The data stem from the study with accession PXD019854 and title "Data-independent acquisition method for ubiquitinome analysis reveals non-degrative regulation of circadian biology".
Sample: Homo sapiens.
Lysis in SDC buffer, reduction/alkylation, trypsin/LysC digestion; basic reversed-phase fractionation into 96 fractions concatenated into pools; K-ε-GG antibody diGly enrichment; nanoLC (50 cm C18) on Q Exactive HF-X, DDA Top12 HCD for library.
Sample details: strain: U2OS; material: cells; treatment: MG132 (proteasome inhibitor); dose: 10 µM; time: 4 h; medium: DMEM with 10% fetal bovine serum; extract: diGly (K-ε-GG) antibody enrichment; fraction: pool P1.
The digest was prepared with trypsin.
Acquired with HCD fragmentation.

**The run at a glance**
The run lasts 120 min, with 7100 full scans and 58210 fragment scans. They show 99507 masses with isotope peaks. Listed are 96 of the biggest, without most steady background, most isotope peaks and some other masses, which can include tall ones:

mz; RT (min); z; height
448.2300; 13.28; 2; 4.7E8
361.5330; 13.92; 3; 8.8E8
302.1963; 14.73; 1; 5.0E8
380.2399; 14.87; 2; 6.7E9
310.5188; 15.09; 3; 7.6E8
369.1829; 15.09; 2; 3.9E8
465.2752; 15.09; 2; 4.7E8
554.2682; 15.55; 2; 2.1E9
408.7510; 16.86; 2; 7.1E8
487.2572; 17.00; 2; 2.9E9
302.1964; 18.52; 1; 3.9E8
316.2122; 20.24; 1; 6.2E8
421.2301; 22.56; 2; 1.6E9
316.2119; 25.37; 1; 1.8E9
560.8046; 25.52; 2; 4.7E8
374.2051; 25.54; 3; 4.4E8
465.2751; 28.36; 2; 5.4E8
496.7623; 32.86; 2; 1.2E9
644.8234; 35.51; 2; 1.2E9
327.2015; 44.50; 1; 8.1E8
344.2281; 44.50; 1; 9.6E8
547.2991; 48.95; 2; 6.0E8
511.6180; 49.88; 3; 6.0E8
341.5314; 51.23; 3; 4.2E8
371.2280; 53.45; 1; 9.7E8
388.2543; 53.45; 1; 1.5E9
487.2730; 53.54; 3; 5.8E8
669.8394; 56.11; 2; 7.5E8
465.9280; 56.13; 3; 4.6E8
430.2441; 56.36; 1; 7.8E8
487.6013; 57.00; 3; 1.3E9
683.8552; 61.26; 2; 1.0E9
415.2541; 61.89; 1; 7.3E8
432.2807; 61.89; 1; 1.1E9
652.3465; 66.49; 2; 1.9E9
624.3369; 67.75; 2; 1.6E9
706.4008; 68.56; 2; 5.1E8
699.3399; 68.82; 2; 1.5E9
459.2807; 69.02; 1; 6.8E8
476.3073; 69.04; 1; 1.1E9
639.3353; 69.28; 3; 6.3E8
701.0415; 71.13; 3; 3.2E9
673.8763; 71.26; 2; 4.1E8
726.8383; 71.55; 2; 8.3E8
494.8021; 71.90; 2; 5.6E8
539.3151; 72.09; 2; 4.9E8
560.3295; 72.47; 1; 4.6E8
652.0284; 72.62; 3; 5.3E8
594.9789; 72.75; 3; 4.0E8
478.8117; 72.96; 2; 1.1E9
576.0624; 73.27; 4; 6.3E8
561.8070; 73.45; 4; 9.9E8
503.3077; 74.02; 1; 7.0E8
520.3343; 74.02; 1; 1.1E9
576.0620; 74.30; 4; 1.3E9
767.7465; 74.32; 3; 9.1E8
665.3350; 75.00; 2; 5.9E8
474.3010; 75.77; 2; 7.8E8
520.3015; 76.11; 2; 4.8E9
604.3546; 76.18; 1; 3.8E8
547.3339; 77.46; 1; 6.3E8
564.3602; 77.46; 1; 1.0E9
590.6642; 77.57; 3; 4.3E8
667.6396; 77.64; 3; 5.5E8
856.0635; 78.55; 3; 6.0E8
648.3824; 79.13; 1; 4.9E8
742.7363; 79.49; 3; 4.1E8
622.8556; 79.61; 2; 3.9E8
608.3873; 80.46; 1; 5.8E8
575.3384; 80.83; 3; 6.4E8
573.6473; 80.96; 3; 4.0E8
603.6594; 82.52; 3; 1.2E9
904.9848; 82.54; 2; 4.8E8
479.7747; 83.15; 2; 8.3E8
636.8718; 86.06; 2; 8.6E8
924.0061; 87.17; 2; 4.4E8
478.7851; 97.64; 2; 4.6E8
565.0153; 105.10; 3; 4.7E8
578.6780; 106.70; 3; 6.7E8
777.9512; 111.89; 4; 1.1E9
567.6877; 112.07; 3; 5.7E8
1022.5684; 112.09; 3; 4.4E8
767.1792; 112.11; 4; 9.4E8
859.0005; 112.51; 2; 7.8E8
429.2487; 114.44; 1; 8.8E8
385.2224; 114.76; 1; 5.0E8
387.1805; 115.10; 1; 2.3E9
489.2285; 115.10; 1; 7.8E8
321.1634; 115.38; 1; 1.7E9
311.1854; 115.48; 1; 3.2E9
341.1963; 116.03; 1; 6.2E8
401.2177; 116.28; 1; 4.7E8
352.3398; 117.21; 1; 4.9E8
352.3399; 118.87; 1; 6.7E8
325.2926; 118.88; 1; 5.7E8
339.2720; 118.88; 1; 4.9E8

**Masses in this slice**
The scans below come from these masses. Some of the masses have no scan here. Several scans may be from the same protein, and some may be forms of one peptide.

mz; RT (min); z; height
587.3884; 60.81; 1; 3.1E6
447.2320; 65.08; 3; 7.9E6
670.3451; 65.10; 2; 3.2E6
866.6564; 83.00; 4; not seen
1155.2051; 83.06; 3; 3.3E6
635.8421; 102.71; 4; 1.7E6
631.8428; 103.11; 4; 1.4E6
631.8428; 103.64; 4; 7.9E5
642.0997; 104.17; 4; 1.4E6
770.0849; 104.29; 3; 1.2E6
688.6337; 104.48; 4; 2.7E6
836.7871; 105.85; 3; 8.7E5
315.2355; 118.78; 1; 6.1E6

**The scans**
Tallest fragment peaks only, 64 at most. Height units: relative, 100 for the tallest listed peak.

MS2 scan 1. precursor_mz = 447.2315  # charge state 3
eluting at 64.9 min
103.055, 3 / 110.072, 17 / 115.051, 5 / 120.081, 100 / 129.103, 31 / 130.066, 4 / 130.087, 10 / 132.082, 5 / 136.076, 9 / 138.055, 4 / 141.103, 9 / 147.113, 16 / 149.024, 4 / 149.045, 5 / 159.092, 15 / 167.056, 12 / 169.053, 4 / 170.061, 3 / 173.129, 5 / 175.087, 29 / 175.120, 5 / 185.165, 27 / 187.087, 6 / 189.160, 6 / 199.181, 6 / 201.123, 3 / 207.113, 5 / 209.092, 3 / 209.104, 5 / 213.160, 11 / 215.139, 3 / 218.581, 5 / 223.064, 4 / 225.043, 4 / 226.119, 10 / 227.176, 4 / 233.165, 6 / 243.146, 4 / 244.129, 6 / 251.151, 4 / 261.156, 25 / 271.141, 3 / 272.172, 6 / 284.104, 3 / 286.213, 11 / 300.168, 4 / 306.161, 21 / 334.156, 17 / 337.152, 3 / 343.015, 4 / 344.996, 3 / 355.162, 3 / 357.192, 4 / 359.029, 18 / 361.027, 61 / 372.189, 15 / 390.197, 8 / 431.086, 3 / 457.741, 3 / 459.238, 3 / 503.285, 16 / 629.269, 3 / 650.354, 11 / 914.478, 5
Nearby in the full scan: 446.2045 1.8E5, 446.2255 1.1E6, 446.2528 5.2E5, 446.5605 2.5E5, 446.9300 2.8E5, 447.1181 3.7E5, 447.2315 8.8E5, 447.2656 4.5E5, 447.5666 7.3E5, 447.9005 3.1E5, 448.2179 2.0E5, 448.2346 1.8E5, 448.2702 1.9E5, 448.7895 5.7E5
Peptide: FWNK(+114.04)FLENK
ID confidence: confident, 99%
Source protein: NADH dehydrogenase [ubiquinone] 1 beta subcomplex subunit 6 (NDUFB6, O95139)
Explained peaks:
103.055, 3 ? / 110.072, 17 ? / 115.051, 5 ? / 120.081, 100 F immonium / 129.103, 31 y1-H2O / 130.066, 4 ? / 130.087, 10 y1-NH3 / 132.082, 5 ? / 136.076, 9 ? / 138.055, 4 ? / 141.103, 9 ? / 147.113, 16 y1 / 149.024, 4 ? / 149.045, 5 ? / 159.092, 15 W immonium / 167.056, 12 ? / 169.053, 4 ? / 170.061, 3 ? / 173.129, 5 ? / 175.087, 29 ? / 175.120, 5 ? / 185.165, 27 ? / 187.087, 6 ? / 189.160, 6 ? / 199.181, 6 ? / 201.123, 3 ? / 207.113, 5 ? / 209.092, 3 ? / 209.104, 5 ? / 213.160, 11 ? / 215.139, 3 ? / 218.581, 5 ? / 223.064, 4 ? / 225.043, 4 ? / 226.119, 10 ? / 227.176, 4 ? / 233.165, 6 ? / 243.146, 4 y2-H2O / 244.129, 6 y2-NH3 / 251.151, 4 ? / 261.156, 25 y2 / 271.141, 3 ? / 272.172, 6 ? / 284.104, 3 ? / 286.213, 11 ? / 300.168, 4 ? / 306.161, 21 a2 / 334.156, 17 b2 / 337.152, 3 ? / 343.015, 4 ? / 344.996, 3 ? / 355.162, 3 ? / 357.192, 4 internal-NK(+114.04) / 359.029, 18 ? / 361.027, 61 ? / 372.189, 15 y3-H2O / 390.197, 8 y3 / 431.086, 3 ? / 457.741, 3 ? / 459.238, 3 ? / 503.285, 16 y4 / 629.269, 3 ? / 650.354, 11 y5 / 914.478, 5 ?

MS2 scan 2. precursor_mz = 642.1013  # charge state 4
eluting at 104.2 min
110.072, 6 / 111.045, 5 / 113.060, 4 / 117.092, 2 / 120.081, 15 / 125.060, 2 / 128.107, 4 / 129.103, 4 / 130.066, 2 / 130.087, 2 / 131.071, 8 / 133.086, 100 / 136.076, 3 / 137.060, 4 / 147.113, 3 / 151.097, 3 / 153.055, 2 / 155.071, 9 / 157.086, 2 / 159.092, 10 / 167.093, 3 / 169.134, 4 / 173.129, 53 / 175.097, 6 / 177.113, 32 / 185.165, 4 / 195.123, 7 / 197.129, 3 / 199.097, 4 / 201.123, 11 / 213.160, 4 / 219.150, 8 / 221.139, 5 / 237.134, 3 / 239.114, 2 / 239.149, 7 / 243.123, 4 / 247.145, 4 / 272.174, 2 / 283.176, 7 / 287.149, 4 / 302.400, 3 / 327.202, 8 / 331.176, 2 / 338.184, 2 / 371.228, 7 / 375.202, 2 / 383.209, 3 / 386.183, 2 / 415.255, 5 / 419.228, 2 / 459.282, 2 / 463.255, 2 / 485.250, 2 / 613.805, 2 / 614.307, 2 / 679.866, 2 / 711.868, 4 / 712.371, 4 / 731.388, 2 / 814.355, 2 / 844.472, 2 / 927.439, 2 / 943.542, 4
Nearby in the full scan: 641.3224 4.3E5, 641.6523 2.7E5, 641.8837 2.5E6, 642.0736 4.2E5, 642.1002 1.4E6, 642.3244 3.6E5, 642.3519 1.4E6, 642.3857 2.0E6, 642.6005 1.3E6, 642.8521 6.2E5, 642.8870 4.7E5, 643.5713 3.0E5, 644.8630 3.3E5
Peptide: SIFVFTHVLVPVWIIH(+57.02)YYM(+15.99)K
ID confidence: possible, 40%
Source protein: NADH dehydrogenase [ubiquinone] 1 beta subcomplex subunit 6 (NDUFB6, O95139), if the peptide is right
Explained peaks:
110.072, 6 H immonium / 111.045, 5 ? / 113.060, 4 ? / 117.092, 2 ? / 120.081, 15 F immonium / 125.060, 2 ? / 128.107, 4 ? / 129.103, 4 y1-H2O / 130.066, 2 ? / 130.087, 2 y1-NH3 / 131.071, 8 ? / 133.086, 100 ? / 136.076, 3 Y immonium / 137.060, 4 ? / 147.113, 3 y1 / 151.097, 3 ? / 153.055, 2 ? / 155.071, 9 ? / 157.086, 2 ? / 159.092, 10 W immonium / 167.093, 3 ? / 169.134, 4 ? / 173.129, 53 a2 / 175.097, 6 ? / 177.113, 32 ? / 185.165, 4 ? / 195.123, 7 ? / 197.129, 3 ? / 199.097, 4 ? / 201.123, 11 b2 / 213.160, 4 ? / 219.150, 8 ? / 221.139, 5 ? / 237.134, 3 ? / 239.114, 2 ? / 239.149, 7 ? / 243.123, 4 ? / 247.145, 4 ? / 272.174, 2 ? / 283.176, 7 ? / 287.149, 4 ? / 302.400, 3 ? / 327.202, 8 ? / 331.176, 2 ? / 338.184, 2 internal-THV / 371.228, 7 ? / 375.202, 2 ? / 383.209, 3 internal-PVW / 386.183, 2 internal-FTH / 415.255, 5 ? / 419.228, 2 ? / 459.282, 2 ? / 463.255, 2 ? / 485.250, 2 internal-VFTH / 613.805, 2 y8^2 / 614.307, 2 y8^2 13C / 679.866, 2 y10-CH4SO^2 / 711.868, 4 y10^2 / 712.371, 4 y10^2 13C / 731.388, 2 ? / 814.355, 2 y5 / 844.472, 2 ? / 927.439, 2 y6 / 943.542, 4 ?

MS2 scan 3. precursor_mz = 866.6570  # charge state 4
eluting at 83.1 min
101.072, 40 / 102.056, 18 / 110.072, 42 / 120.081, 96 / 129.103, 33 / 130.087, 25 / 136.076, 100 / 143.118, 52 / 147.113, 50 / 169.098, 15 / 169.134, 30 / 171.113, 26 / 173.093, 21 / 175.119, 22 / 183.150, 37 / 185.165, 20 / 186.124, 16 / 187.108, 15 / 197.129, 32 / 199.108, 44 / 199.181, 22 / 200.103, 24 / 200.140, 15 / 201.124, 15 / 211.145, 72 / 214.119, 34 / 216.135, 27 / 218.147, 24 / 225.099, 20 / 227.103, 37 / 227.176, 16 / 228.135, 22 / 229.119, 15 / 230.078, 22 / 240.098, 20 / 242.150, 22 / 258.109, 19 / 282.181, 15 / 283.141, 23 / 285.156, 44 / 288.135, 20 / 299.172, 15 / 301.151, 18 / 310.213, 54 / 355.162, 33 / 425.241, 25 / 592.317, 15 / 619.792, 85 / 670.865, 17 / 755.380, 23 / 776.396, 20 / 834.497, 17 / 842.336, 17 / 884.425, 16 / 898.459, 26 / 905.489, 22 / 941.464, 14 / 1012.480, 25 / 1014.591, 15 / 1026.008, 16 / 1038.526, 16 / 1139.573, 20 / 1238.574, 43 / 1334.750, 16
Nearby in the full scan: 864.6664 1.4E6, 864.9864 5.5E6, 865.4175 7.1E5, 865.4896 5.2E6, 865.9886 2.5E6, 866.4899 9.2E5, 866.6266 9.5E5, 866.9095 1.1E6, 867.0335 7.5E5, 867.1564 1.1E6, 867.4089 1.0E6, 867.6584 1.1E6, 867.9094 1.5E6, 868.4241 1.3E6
Peptide: VSDYEM(+15.99)K(+114.04)LM(+15.99)DLDVEQLGIPEQEYSC(+57.02)VVK
ID confidence: probable, 90%
Source protein: Proliferating cell nuclear antigen (PCNA, P12004)
Explained peaks:
101.072, 40 Q immonium / 102.056, 18 E immonium / 110.072, 42 ? / 120.081, 96 ? / 129.103, 33 y1-H2O / 130.087, 25 y1-NH3 / 136.076, 100 Y immonium / 143.118, 52 ? / 147.113, 50 y1 / 169.098, 15 b2-H2O / 169.134, 30 ? / 171.113, 26 ? / 173.093, 21 ? / 175.119, 22 ? / 183.150, 37 ? / 185.165, 20 ? / 186.124, 16 ? / 187.108, 15 b2 / 197.129, 32 ? / 199.108, 44 ? / 199.181, 22 ? / 200.103, 24 ? / 200.140, 15 ? / 201.124, 15 ? / 211.145, 72 ? / 214.119, 34 ? / 216.135, 27 ? / 218.147, 24 ? / 225.099, 20 ? / 227.103, 37 ? / 227.176, 16 ? / 228.135, 22 ? / 229.119, 15 ? / 230.078, 22 ? / 240.098, 20 ? / 242.150, 22 ? / 258.109, 19 ? / 282.181, 15 ? / 283.141, 23 ? / 285.156, 44 ? / 288.135, 20 ? / 299.172, 15 internal-QLG / 301.151, 18 ? / 310.213, 54 ? / 355.162, 33 internal-PEQ / 425.241, 25 ? / 592.317, 15 y5 / 619.792, 85 y10^2 / 670.865, 17 ? / 755.380, 23 y6 / 776.396, 20 ? / 834.497, 17 ? / 842.336, 17 ? / 884.425, 16 y7 / 898.459, 26 ? / 905.489, 22 ? / 941.464, 14 ? / 1012.480, 25 y8 / 1014.591, 15 ? / 1026.008, 16 ? / 1038.526, 16 ? / 1139.573, 20 ? / 1238.574, 43 y10 / 1334.750, 16 ?

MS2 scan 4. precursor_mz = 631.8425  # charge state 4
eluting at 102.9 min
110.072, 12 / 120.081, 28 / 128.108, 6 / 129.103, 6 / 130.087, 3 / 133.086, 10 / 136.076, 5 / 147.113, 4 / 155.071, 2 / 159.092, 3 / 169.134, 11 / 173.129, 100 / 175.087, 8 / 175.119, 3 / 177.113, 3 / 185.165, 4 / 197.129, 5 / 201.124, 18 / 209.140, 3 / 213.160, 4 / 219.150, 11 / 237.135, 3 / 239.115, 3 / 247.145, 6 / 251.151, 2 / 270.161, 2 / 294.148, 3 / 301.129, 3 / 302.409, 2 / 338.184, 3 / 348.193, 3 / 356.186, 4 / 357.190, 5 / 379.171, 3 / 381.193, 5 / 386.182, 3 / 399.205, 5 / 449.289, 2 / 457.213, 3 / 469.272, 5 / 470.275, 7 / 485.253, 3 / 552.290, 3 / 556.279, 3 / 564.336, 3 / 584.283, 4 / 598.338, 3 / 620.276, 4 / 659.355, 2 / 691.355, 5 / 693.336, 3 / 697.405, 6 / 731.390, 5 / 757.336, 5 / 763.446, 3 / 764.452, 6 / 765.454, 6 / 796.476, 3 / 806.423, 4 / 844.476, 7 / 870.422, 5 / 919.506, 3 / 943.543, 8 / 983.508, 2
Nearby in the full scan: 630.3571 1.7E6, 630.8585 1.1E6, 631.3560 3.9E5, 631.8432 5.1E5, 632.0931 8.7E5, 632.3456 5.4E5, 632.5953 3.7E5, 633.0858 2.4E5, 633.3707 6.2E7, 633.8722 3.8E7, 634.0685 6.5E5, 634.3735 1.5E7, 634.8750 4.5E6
Peptide: SIFVFTHVLVPVW(+15.99)IIHYYM(+15.99)K
ID confidence: likely, 65%
Competing matches: SIFVFTHVLVP(+15.99)VWIIHYYM(+15.99)K [unlikely, 5%]
The site of the modification is ambiguous.
Source protein: NADH dehydrogenase [ubiquinone] 1 beta subcomplex subunit 6 (NDUFB6, O95139), if the peptide is right
Explained peaks for the first candidate:
110.072, 12 H immonium / 120.081, 28 F immonium / 128.108, 6 ? / 129.103, 6 y1-H2O / 130.087, 3 y1-NH3 / 133.086, 10 ? / 136.076, 5 Y immonium / 147.113, 4 y1 / 155.071, 2 ? / 159.092, 3 W immonium / 169.134, 11 internal-VP-CO / 173.129, 100 a2 / 175.087, 8 ? / 175.119, 3 ? / 177.113, 3 ? / 185.165, 4 internal-VL-CO / 197.129, 5 internal-VP / 201.124, 18 b2 / 209.140, 3 internal-HV-CO / 213.160, 4 internal-VL / 219.150, 11 internal-FV-CO / 237.135, 3 internal-HV / 239.115, 3 internal-TH / 247.145, 6 internal-FV / 251.151, 2 internal-IH / 270.161, 2 ? / 294.148, 3 y2 / 301.129, 3 internal-HY / 302.409, 2 ? / 338.184, 3 internal-THV / 348.193, 3 b3 / 356.186, 4 ? / 357.190, 5 ? / 379.171, 3 y5^2 / 381.193, 5 ? / 386.182, 3 internal-FTH / 399.205, 5 internal-PVW(+15.99) / 449.289, 2 internal-HVLV / 457.213, 3 y3 / 469.272, 5 ? / 470.275, 7 ? / 485.253, 3 internal-VFTH / 552.290, 3 ? / 556.279, 3 y4-CH4SO / 564.336, 3 ? / 584.283, 4 ? / 598.338, 3 ? / 620.276, 4 y4 / 659.355, 2 y10-CH4SO^2 / 691.355, 5 y10^2 / 693.336, 3 y5-CH4SO / 697.405, 6 ? / 731.390, 5 ? / 757.336, 5 y5 / 763.446, 3 ? / 764.452, 6 ? / 765.454, 6 ? / 796.476, 3 ? / 806.423, 4 y6-CH4SO / 844.476, 7 ? / 870.422, 5 y6 / 919.506, 3 y7-CH4SO / 943.543, 8 ? / 983.508, 2 y7

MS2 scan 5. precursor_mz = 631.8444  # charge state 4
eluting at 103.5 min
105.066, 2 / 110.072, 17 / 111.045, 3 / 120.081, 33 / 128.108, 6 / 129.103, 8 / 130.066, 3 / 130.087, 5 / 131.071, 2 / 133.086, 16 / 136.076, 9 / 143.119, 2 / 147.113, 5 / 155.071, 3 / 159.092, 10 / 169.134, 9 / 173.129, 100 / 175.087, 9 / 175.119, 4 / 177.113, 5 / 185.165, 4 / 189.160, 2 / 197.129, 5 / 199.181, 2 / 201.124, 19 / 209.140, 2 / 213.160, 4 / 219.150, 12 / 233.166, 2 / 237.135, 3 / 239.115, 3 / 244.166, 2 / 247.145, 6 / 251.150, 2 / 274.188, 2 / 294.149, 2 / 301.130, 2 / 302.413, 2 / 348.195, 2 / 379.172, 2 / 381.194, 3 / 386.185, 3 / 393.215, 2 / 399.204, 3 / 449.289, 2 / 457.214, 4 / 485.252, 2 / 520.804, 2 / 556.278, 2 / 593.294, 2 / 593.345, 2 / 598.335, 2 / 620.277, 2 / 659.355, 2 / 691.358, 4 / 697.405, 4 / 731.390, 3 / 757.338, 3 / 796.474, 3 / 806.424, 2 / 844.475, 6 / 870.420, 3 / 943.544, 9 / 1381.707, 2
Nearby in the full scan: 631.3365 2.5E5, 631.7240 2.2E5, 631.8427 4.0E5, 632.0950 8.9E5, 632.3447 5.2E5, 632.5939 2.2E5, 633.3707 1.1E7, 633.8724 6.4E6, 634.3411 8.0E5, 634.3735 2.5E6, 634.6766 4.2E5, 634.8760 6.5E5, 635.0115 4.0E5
Peptide: SIFVFTHVLVPVW(+15.99)IIHYYM(+15.99)K
ID confidence: likely, 70%
Source protein: NADH dehydrogenase [ubiquinone] 1 beta subcomplex subunit 6 (NDUFB6, O95139), if the peptide is right
Explained peaks:
105.066, 2 ? / 110.072, 17 H immonium / 111.045, 3 ? / 120.081, 33 F immonium / 128.108, 6 ? / 129.103, 8 y1-H2O / 130.066, 3 ? / 130.087, 5 y1-NH3 / 131.071, 2 ? / 133.086, 16 ? / 136.076, 9 Y immonium / 143.119, 2 ? / 147.113, 5 y1 / 155.071, 3 ? / 159.092, 10 W immonium / 169.134, 9 internal-VP-CO / 173.129, 100 a2 / 175.087, 9 ? / 175.119, 4 ? / 177.113, 5 ? / 185.165, 4 internal-VL-CO / 189.160, 2 ? / 197.129, 5 internal-VP / 199.181, 2 ? / 201.124, 19 b2 / 209.140, 2 internal-HV-CO / 213.160, 4 internal-VL / 219.150, 12 internal-FV-CO / 233.166, 2 ? / 237.135, 3 internal-HV / 239.115, 3 internal-TH / 244.166, 2 ? / 247.145, 6 internal-FV / 251.150, 2 internal-IH / 274.188, 2 ? / 294.149, 2 y2 / 301.130, 2 internal-HY / 302.413, 2 ? / 348.195, 2 b3 / 379.172, 2 y5^2 / 381.194, 3 ? / 386.185, 3 internal-FTH / 393.215, 2 y3-CH4SO / 399.204, 3 internal-PVW(+15.99) / 449.289, 2 internal-HVLV / 457.214, 4 y3 / 485.252, 2 internal-VFTH / 520.804, 2 ? / 556.278, 2 y4-CH4SO / 593.294, 2 y8^2 / 593.345, 2 ? / 598.335, 2 ? / 620.277, 2 y4 / 659.355, 2 y10-CH4SO^2 / 691.358, 4 y10^2 / 697.405, 4 ? / 731.390, 3 ? / 757.338, 3 y5 / 796.474, 3 ? / 806.424, 2 y6-CH4SO / 844.475, 6 ? / 870.420, 3 y6 / 943.544, 9 ? / 1381.707, 2 y10

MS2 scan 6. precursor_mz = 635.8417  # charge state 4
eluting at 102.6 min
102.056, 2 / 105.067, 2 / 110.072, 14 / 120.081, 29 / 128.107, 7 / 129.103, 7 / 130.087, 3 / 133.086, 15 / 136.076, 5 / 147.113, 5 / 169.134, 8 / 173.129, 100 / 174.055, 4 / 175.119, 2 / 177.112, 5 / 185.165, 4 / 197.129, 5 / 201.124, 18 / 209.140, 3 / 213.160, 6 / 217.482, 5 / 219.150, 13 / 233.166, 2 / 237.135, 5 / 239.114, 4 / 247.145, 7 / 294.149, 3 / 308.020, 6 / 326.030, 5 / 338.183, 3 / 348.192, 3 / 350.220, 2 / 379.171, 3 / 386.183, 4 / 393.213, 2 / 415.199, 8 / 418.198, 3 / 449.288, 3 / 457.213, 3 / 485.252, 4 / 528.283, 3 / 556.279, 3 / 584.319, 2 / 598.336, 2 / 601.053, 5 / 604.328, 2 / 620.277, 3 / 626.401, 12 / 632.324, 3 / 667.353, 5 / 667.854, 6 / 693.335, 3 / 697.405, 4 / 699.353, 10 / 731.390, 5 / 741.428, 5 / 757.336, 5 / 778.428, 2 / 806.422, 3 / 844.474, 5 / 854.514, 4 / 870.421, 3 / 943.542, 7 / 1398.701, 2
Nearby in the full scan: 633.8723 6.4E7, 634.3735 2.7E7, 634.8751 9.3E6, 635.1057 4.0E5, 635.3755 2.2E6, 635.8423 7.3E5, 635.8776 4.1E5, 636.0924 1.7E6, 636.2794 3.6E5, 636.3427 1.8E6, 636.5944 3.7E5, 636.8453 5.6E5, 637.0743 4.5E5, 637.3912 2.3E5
Peptide: SIFVFTHVLVPVW(+31.99)IIHYYM(+15.99)K
ID confidence: unlikely, 35%
Source protein: NADH dehydrogenase [ubiquinone] 1 beta subcomplex subunit 6 (NDUFB6, O95139), if the peptide is right
Explained peaks:
102.056, 2 ? / 105.067, 2 ? / 110.072, 14 H immonium / 120.081, 29 F immonium / 128.107, 7 ? / 129.103, 7 y1-H2O / 130.087, 3 y1-NH3 / 133.086, 15 ? / 136.076, 5 Y immonium / 147.113, 5 y1 / 169.134, 8 internal-VP-CO / 173.129, 100 a2 / 174.055, 4 ? / 175.119, 2 ? / 177.112, 5 ? / 185.165, 4 internal-VL-CO / 197.129, 5 internal-VP / 201.124, 18 b2 / 209.140, 3 internal-HV-CO / 213.160, 6 internal-VL / 217.482, 5 ? / 219.150, 13 internal-FV-CO / 233.166, 2 ? / 237.135, 5 internal-HV / 239.114, 4 internal-TH / 247.145, 7 internal-FV / 294.149, 3 y2 / 308.020, 6 ? / 326.030, 5 ? / 338.183, 3 internal-THV / 348.192, 3 b3 / 350.220, 2 internal-HVL / 379.171, 3 y5^2 / 386.183, 4 internal-FTH / 393.213, 2 y3-CH4SO / 415.199, 8 internal-PVW(+31.99) / 418.198, 3 ? / 449.288, 3 internal-HVLV / 457.213, 3 y3 / 485.252, 4 internal-VFTH / 528.283, 3 internal-PVW(+31.99)I / 556.279, 3 y4-CH4SO / 584.319, 2 ? / 598.336, 2 ? / 601.053, 5 ? / 604.328, 2 ? / 620.277, 3 y4 / 626.401, 12 ? / 632.324, 3 ? / 667.353, 5 y10-CH4SO^2 / 667.854, 6 y10-CH4SO^2 13C / 693.335, 3 y5-CH4SO / 697.405, 4 ? / 699.353, 10 y10^2 / 731.390, 5 ? / 741.428, 5 ? / 757.336, 5 y5 / 778.428, 2 internal-PVW(+31.99)IIH / 806.422, 3 y6-CH4SO / 844.474, 5 ? / 854.514, 4 ? / 870.421, 3 y6 / 943.542, 7 ? / 1398.701, 2 ?

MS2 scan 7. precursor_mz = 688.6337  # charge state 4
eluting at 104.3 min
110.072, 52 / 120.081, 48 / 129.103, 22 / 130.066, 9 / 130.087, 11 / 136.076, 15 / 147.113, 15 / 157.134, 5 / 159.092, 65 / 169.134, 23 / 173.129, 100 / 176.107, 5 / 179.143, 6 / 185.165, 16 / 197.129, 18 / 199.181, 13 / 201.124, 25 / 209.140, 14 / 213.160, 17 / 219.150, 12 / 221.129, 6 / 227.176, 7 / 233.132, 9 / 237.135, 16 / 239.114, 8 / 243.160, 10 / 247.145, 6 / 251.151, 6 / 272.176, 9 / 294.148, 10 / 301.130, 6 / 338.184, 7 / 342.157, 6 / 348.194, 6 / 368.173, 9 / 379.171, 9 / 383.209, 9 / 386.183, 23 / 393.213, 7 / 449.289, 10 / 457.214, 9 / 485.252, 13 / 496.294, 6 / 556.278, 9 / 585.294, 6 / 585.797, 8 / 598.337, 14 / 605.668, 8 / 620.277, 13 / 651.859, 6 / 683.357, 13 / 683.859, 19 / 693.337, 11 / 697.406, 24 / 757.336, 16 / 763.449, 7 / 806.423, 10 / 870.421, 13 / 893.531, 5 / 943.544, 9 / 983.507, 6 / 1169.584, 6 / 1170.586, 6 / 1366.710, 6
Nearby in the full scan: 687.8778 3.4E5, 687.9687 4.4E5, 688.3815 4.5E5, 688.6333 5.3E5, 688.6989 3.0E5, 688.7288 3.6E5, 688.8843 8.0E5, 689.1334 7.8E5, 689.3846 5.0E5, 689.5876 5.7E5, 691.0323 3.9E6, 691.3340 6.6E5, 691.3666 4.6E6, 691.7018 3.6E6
Peptide: K(+114.04)SIFVFTHVLVPVWIIHYYM(+15.99)K picked at isotope +1
ID confidence: probable, 90%
Source protein: NADH dehydrogenase [ubiquinone] 1 beta subcomplex subunit 6 (NDUFB6, O95139)
Explained peaks:
110.072, 52 H immonium / 120.081, 48 F immonium / 129.103, 22 y1-H2O / 130.066, 9 ? / 130.087, 11 y1-NH3 / 136.076, 15 Y immonium / 147.113, 15 y1 / 157.134, 5 ? / 159.092, 65 W immonium / 169.134, 23 ? / 173.129, 100 ? / 176.107, 5 ? / 179.143, 6 ? / 185.165, 16 ? / 197.129, 18 ? / 199.181, 13 ? / 201.124, 25 ? / 209.140, 14 ? / 213.160, 17 ? / 219.150, 12 ? / 221.129, 6 ? / 227.176, 7 ? / 233.132, 9 ? / 237.135, 16 ? / 239.114, 8 ? / 243.160, 10 ? / 247.145, 6 ? / 251.151, 6 ? / 272.176, 9 ? / 294.148, 10 y2 / 301.130, 6 ? / 338.184, 7 internal-THV / 342.157, 6 ? / 348.194, 6 internal-SIF / 368.173, 9 internal-FTH-H2O / 379.171, 9 y5^2 / 383.209, 9 internal-PVW / 386.183, 23 internal-FTH / 393.213, 7 y3-CH4SO / 449.289, 10 internal-HVLV / 457.214, 9 y3 / 485.252, 13 internal-VFTH / 496.294, 6 internal-PVWI / 556.278, 9 y4-CH4SO / 585.294, 6 y8^2 / 585.797, 8 y8^2 13C / 598.337, 14 ? / 605.668, 8 ? / 620.277, 13 y4 / 651.859, 6 ? / 683.357, 13 y10^2 / 683.859, 19 y10^2 13C / 693.337, 11 y5-CH4SO / 697.406, 24 ? / 757.336, 16 y5 / 763.449, 7 ? / 806.423, 10 y6-CH4SO / 870.421, 13 y6 / 893.531, 5 ? / 943.544, 9 ? / 983.507, 6 y7 / 1169.584, 6 y8 / 1170.586, 6 y8 13C / 1366.710, 6 ?

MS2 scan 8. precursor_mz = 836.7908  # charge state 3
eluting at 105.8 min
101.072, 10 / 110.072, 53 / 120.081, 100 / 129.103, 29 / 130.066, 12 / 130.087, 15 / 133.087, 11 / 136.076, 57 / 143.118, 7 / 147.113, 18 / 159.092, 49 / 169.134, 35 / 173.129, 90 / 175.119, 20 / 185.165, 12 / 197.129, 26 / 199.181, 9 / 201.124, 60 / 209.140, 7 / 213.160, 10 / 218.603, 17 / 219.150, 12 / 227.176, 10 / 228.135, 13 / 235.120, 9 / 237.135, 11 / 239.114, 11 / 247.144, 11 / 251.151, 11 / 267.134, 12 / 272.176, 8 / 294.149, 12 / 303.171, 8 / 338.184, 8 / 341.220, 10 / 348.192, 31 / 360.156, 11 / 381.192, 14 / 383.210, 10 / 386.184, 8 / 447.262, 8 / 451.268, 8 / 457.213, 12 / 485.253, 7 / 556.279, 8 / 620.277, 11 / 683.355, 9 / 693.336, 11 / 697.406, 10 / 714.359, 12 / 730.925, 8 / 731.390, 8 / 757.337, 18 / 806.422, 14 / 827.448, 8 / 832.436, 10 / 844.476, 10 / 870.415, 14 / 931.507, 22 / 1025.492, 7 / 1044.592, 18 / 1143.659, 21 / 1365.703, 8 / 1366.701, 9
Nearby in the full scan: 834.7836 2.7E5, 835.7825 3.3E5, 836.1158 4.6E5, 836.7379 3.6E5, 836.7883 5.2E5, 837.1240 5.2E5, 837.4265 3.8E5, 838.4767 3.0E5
Peptide: SIFVFTHVLVPVWIIHYYM(+15.99)K
ID confidence: confident, 98%
Source protein: NADH dehydrogenase [ubiquinone] 1 beta subcomplex subunit 6 (NDUFB6, O95139)
Explained peaks:
101.072, 10 ? / 110.072, 53 H immonium / 120.081, 100 F immonium / 129.103, 29 y1-H2O / 130.066, 12 ? / 130.087, 15 y1-NH3 / 133.087, 11 ? / 136.076, 57 Y immonium / 143.118, 7 ? / 147.113, 18 y1 / 159.092, 49 W immonium / 169.134, 35 internal-VP-CO / 173.129, 90 a2 / 175.119, 20 ? / 185.165, 12 internal-VL-CO / 197.129, 26 internal-VP / 199.181, 9 internal-II-CO / 201.124, 60 b2 / 209.140, 7 internal-HV-CO / 213.160, 10 internal-VL / 218.603, 17 ? / 219.150, 12 internal-FV-CO / 227.176, 10 internal-II / 228.135, 13 ? / 235.120, 9 ? / 237.135, 11 internal-HV / 239.114, 11 internal-TH / 247.144, 11 internal-FV / 251.151, 11 internal-IH / 267.134, 12 ? / 272.176, 8 ? / 294.149, 12 y2 / 303.171, 8 ? / 338.184, 8 internal-THV / 341.220, 10 ? / 348.192, 31 b3 / 360.156, 11 ? / 381.192, 14 ? / 383.210, 10 internal-PVW / 386.184, 8 internal-FTH / 447.262, 8 b4 / 451.268, 8 internal-THVL / 457.213, 12 y3 / 485.253, 7 internal-VFTH / 556.279, 8 y4-CH4SO / 620.277, 11 y4 / 683.355, 9 y10^2 / 693.336, 11 y5-CH4SO / 697.406, 10 ? / 714.359, 12 ? / 730.925, 8 ? / 731.390, 8 ? / 757.337, 18 y5 / 806.422, 14 y6-CH4SO / 827.448, 8 ? / 832.436, 10 b7 / 844.476, 10 ? / 870.415, 14 y6 / 931.507, 22 b8 / 1025.492, 7 ? / 1044.592, 18 b9 / 1143.659, 21 b10 / 1365.703, 8 y10 / 1366.701, 9 y10 13C

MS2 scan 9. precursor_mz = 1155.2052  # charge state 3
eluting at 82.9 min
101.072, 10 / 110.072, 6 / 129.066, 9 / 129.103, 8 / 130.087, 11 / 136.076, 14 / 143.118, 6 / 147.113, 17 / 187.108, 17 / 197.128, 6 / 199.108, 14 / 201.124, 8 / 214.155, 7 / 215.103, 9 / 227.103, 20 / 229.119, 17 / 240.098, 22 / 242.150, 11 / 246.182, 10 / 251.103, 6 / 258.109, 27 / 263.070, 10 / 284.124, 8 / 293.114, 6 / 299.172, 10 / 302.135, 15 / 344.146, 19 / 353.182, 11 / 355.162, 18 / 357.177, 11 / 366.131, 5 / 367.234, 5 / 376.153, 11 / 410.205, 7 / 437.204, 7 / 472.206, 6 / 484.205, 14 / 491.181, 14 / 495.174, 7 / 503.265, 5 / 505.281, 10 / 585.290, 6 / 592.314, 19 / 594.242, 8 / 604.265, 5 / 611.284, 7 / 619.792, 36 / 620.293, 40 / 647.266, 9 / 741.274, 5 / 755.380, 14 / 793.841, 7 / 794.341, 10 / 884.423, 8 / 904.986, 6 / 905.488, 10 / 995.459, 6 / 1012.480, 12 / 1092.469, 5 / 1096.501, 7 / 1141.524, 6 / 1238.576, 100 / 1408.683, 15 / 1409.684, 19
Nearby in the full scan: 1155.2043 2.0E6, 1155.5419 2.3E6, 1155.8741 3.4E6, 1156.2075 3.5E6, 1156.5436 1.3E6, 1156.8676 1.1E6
The same neutral mass as scan 3, in a different charge state and at about the same time. Recurring here: that scan's b2, y1, y5, y6, y7, y8, y10 and y10^2.
Peptide: VSDYEM(+15.99)K(+114.04)LM(+15.99)DLDVEQLGIPEQEYSC(+57.02)VVK
ID confidence: confident, 99%
Source protein: Proliferating cell nuclear antigen (PCNA, P12004)
Explained peaks:
101.072, 10 Q immonium / 110.072, 6 ? / 129.066, 9 ? / 129.103, 8 y1-H2O / 130.087, 11 y1-NH3 / 136.076, 14 Y immonium / 143.118, 6 ? / 147.113, 17 y1 / 187.108, 17 b2 / 197.128, 6 ? / 199.108, 14 internal-PE-CO / 201.124, 8 internal-DL-CO / 214.155, 7 internal-QL-CO / 215.103, 9 internal-DV / 227.103, 20 internal-PE / 229.119, 17 internal-DL / 240.098, 22 internal-EQ-H2O / 242.150, 11 internal-QL / 246.182, 10 y2 / 251.103, 6 internal-YS / 258.109, 27 internal-EQ / 263.070, 10 internal-M(+15.99)D / 284.124, 8 b3-H2O / 293.114, 6 internal-YE / 299.172, 10 internal-QLG / 302.135, 15 b3 / 344.146, 19 internal-DLD / 353.182, 11 ? / 355.162, 18 internal-PEQ / 357.177, 11 internal-VEQ / 366.131, 5 internal-SDY / 367.234, 5 ? / 376.153, 11 internal-LM(+15.99)D / 410.205, 7 ? / 437.204, 7 ? / 472.206, 6 internal-DVEQ / 484.205, 14 internal-PEQE / 491.181, 14 internal-M(+15.99)DLD / 495.174, 7 internal-SDYE / 503.265, 5 internal-M(+15.99)K(+114.04)L / 505.281, 10 y4 / 585.290, 6 ? / 592.314, 19 y5 / 594.242, 8 b5 / 604.265, 5 ? / 611.284, 7 y10-NH3^2 / 619.792, 36 y10^2 / 620.293, 40 y10^2 13C / 647.266, 9 internal-PEQEY / 741.274, 5 b6 / 755.380, 14 y6 / 793.841, 7 b12^2 / 794.341, 10 b12^2 13C / 884.423, 8 y7 / 904.986, 6 ? / 905.488, 10 ? / 995.459, 6 y8-NH3 / 1012.480, 12 y8 / 1092.469, 5 ? / 1096.501, 7 b8 / 1141.524, 6 y9 / 1238.576, 100 y10 / 1408.683, 15 y12 / 1409.684, 19 y12 13C

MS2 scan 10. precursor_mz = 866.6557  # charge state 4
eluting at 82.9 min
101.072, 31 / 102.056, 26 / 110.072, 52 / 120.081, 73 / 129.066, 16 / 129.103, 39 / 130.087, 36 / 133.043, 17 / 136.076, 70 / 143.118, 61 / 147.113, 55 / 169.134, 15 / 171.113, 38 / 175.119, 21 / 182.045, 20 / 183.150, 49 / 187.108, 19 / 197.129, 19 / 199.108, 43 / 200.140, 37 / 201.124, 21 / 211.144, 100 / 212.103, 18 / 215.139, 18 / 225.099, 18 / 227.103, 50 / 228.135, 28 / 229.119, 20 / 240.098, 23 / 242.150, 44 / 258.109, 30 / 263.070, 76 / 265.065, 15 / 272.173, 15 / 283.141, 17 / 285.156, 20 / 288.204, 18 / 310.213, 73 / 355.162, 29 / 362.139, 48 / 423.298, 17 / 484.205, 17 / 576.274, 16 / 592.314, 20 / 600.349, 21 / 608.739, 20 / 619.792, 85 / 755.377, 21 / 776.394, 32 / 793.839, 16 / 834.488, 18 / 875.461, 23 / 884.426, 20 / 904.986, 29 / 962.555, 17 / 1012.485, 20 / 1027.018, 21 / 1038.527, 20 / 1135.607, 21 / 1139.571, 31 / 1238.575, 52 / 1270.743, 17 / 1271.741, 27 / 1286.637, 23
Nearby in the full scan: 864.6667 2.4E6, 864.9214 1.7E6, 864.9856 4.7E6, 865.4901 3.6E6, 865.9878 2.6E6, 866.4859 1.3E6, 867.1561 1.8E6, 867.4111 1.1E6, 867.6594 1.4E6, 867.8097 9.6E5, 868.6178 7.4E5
The same neutral mass as scan 9, at another charge and at about the same time. Recurring here: that scan's b12^2, y1, y5, y6, y7, y8, y10 and y10^2.
Peptide: VSDYEM(+15.99)K(+114.04)LM(+15.99)DLDVEQLGIPEQEYSC(+57.02)VVK
ID confidence: probable, 90%
Source protein: Proliferating cell nuclear antigen (PCNA, P12004)
Explained peaks:
101.072, 31 Q immonium / 102.056, 26 E immonium / 110.072, 52 ? / 120.081, 73 ? / 129.066, 16 ? / 129.103, 39 y1-H2O / 130.087, 36 y1-NH3 / 133.043, 17 C(cam) immonium / 136.076, 70 Y immonium / 143.118, 61 ? / 147.113, 55 y1 / 169.134, 15 ? / 171.113, 38 ? / 175.119, 21 ? / 182.045, 20 ? / 183.150, 49 ? / 187.108, 19 b2 / 197.129, 19 ? / 199.108, 43 ? / 200.140, 37 ? / 201.124, 21 ? / 211.144, 100 ? / 212.103, 18 ? / 215.139, 18 ? / 225.099, 18 ? / 227.103, 50 ? / 228.135, 28 ? / 229.119, 20 ? / 240.098, 23 ? / 242.150, 44 ? / 258.109, 30 ? / 263.070, 76 ? / 265.065, 15 ? / 272.173, 15 ? / 283.141, 17 ? / 285.156, 20 ? / 288.204, 18 ? / 310.213, 73 ? / 355.162, 29 internal-PEQ / 362.139, 48 ? / 423.298, 17 ? / 484.205, 17 internal-PEQE / 576.274, 16 ? / 592.314, 20 y5 / 600.349, 21 ? / 608.739, 20 ? / 619.792, 85 y10^2 / 755.377, 21 y6 / 776.394, 32 ? / 793.839, 16 b12^2 / 834.488, 18 ? / 875.461, 23 ? / 884.426, 20 y7 / 904.986, 29 ? / 962.555, 17 ? / 1012.485, 20 y8 / 1027.018, 21 ? / 1038.527, 20 ? / 1135.607, 21 ? / 1139.571, 31 ? / 1238.575, 52 y10 / 1270.743, 17 ? / 1271.741, 27 ? / 1286.637, 23 ?

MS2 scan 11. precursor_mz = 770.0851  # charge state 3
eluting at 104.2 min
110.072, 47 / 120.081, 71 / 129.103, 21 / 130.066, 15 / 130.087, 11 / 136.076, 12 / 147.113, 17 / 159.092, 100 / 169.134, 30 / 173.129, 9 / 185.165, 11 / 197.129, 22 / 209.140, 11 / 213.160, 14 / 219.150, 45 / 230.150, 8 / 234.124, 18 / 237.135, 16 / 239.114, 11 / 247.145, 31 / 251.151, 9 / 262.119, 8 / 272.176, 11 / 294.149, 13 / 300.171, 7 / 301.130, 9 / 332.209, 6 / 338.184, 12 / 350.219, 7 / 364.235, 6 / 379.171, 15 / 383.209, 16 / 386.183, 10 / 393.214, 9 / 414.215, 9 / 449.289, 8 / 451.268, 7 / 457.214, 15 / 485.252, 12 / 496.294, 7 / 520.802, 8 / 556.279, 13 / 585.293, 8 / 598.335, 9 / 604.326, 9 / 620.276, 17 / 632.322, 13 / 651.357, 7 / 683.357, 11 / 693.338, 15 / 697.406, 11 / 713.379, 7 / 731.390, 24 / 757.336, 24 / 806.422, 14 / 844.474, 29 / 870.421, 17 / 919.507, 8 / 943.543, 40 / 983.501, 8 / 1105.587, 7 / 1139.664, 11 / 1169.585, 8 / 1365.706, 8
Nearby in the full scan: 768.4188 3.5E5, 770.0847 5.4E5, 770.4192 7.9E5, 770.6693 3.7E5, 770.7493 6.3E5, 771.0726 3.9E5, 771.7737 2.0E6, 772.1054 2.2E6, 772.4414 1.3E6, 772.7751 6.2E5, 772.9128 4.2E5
Compared with scan 8, the neutral mass is about 200.12 Da lighter. Shared peaks include that scan's y1, y2, y3, y4, y5, y6, y10 and y10^2. Shifted by that mass: scan 8's b4 to 247.15 (b2 here), b7 to 632.32 (b5 here), b8 to 731.39 (b6 here), b9 to 844.47 (b7 here), b10 to 943.54 (b8 here).
Peptide: FVFTHVLVPVWIIHYYM(+15.99)K
ID confidence: confident, 99%
Source protein: NADH dehydrogenase [ubiquinone] 1 beta subcomplex subunit 6 (NDUFB6, O95139)
Explained peaks:
110.072, 47 H immonium / 120.081, 71 F immonium / 129.103, 21 y1-H2O / 130.066, 15 ? / 130.087, 11 y1-NH3 / 136.076, 12 Y immonium / 147.113, 17 y1 / 159.092, 100 W immonium / 169.134, 30 internal-VP-CO / 173.129, 9 ? / 185.165, 11 internal-VL-CO / 197.129, 22 internal-VP / 209.140, 11 internal-HV-CO / 213.160, 14 internal-VL / 219.150, 45 a2 / 230.150, 8 y2-CH4SO / 234.124, 18 ? / 237.135, 16 internal-HV / 239.114, 11 internal-TH / 247.145, 31 b2 / 251.151, 9 internal-IH / 262.119, 8 ? / 272.176, 11 internal-WI-CO / 294.149, 13 y2 / 300.171, 7 internal-WI / 301.130, 9 internal-HY / 332.209, 6 ? / 338.184, 12 internal-THV / 350.219, 7 internal-HVL / 364.235, 6 internal-IIH / 379.171, 15 y5^2 / 383.209, 16 internal-PVW / 386.183, 10 internal-FTH / 393.214, 9 y3-CH4SO / 414.215, 9 internal-IHY / 449.289, 8 internal-HVLV / 451.268, 7 internal-THVL / 457.214, 15 y3 / 485.252, 12 internal-VFTH / 496.294, 7 internal-PVWI / 520.802, 8 b9^2 / 556.279, 13 y4-CH4SO / 585.293, 8 y8^2 / 598.335, 9 ? / 604.326, 9 a5 / 620.276, 17 y4 / 632.322, 13 b5 / 651.357, 7 y10-CH4SO^2 / 683.357, 11 y10^2 / 693.338, 15 y5-CH4SO / 697.406, 11 ? / 713.379, 7 b6-H2O / 731.390, 24 b6 / 757.336, 24 y5 / 806.422, 14 y6-CH4SO / 844.474, 29 b7 / 870.421, 17 y6 / 919.507, 8 y7-CH4SO / 943.543, 40 b8 / 983.501, 8 y7 / 1105.587, 7 y8-CH4SO / 1139.664, 11 b10 / 1169.585, 8 y8 / 1365.706, 8 y10

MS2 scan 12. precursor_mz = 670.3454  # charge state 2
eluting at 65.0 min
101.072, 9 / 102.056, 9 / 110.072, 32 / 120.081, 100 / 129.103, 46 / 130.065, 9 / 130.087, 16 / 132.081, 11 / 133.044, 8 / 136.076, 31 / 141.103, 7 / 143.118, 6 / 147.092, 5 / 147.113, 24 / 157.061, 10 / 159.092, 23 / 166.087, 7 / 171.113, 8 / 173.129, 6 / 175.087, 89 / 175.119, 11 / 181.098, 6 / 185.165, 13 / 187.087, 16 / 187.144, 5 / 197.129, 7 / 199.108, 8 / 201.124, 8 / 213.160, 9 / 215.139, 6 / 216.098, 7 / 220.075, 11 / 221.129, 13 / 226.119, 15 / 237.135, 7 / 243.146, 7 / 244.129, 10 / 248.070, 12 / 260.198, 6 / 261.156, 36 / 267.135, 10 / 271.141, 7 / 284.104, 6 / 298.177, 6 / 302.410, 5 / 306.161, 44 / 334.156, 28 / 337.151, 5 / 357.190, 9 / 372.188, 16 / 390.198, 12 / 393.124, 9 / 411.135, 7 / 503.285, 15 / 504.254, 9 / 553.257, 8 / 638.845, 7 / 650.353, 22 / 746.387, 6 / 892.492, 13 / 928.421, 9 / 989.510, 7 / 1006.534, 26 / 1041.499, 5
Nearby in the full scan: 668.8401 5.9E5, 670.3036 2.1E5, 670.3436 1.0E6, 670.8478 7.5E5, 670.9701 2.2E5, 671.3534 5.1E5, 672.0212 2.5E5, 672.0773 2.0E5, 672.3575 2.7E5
The same neutral mass as scan 1, in a different charge state and at about the same time. The peaks in common include that scan's b2, y1, y2, y3, y4 and y5.
Peptide: FWNK(+114.04)FLENK
ID confidence: confident, 99%
Source protein: NADH dehydrogenase [ubiquinone] 1 beta subcomplex subunit 6 (NDUFB6, O95139)
Explained peaks:
101.072, 9 ? / 102.056, 9 E immonium / 110.072, 32 ? / 120.081, 100 F immonium / 129.103, 46 y1-H2O / 130.065, 9 ? / 130.087, 16 y1-NH3 / 132.081, 11 ? / 133.044, 8 ? / 136.076, 31 ? / 141.103, 7 ? / 143.118, 6 ? / 147.092, 5 ? / 147.113, 24 y1 / 157.061, 10 ? / 159.092, 23 W immonium / 166.087, 7 ? / 171.113, 8 ? / 173.129, 6 ? / 175.087, 89 ? / 175.119, 11 ? / 181.098, 6 ? / 185.165, 13 ? / 187.087, 16 ? / 187.144, 5 ? / 197.129, 7 ? / 199.108, 8 ? / 201.124, 8 ? / 213.160, 9 ? / 215.139, 6 ? / 216.098, 7 ? / 220.075, 11 ? / 221.129, 13 ? / 226.119, 15 ? / 237.135, 7 ? / 243.146, 7 y2-H2O / 244.129, 10 y2-NH3 / 248.070, 12 ? / 260.198, 6 ? / 261.156, 36 y2 / 267.135, 10 ? / 271.141, 7 ? / 284.104, 6 ? / 298.177, 6 ? / 302.410, 5 ? / 306.161, 44 a2 / 334.156, 28 b2 / 337.151, 5 ? / 357.190, 9 internal-NK(+114.04) / 372.188, 16 y3-H2O / 390.198, 12 y3 / 393.124, 9 ? / 411.135, 7 ? / 503.285, 15 y4 / 504.254, 9 internal-NK(+114.04)F / 553.257, 8 ? / 638.845, 7 ? / 650.353, 22 y5 / 746.387, 6 ? / 892.492, 13 y6 / 928.421, 9 ? / 989.510, 7 y7-NH3 / 1006.534, 26 y7 / 1041.499, 5 ?

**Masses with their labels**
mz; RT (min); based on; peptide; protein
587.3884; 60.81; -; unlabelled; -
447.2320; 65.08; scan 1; FWNK(+114.04)FLENK; NDUFB6
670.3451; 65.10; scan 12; FWNK(+114.04)FLENK; NDUFB6
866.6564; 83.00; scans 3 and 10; VSDYEM(+15.99)K(+114.04)LM(+15.99)DLDVEQLGIPEQEYSC(+57.02)VVK; PCNA
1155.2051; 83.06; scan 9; VSDYEM(+15.99)K(+114.04)LM(+15.99)DLDVEQLGIPEQEYSC(+57.02)VVK; PCNA
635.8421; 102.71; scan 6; SIFVFTHVLVPVW(+31.99)IIHYYM(+15.99)K (only a guess); NDUFB6, if the peptide is right
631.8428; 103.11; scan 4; SIFVFTHVLVPVW(+15.99)IIHYYM(+15.99)K (uncertain); NDUFB6, if the peptide is right
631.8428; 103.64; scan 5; SIFVFTHVLVPVW(+15.99)IIHYYM(+15.99)K (uncertain); NDUFB6, if the peptide is right
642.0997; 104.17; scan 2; SIFVFTHVLVPVWIIH(+57.02)YYM(+15.99)K (only a guess); NDUFB6, if the peptide is right
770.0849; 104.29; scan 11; FVFTHVLVPVWIIHYYM(+15.99)K; NDUFB6
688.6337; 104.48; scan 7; K(+114.04)SIFVFTHVLVPVWIIHYYM(+15.99)K picked at isotope +1; NDUFB6
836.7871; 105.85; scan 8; SIFVFTHVLVPVWIIHYYM(+15.99)K; NDUFB6
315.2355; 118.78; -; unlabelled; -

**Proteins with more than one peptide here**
- Scans 1, 7, 8, 11 and 12: 4 peptides of NADH dehydrogenase [ubiquinone] 1 beta subcomplex subunit 6 (NDUFB6, O95139). These scans cover residues 46-54 and 67-87 of its 128 residues. Scans 2, 4, 5 and 6 may belong here too.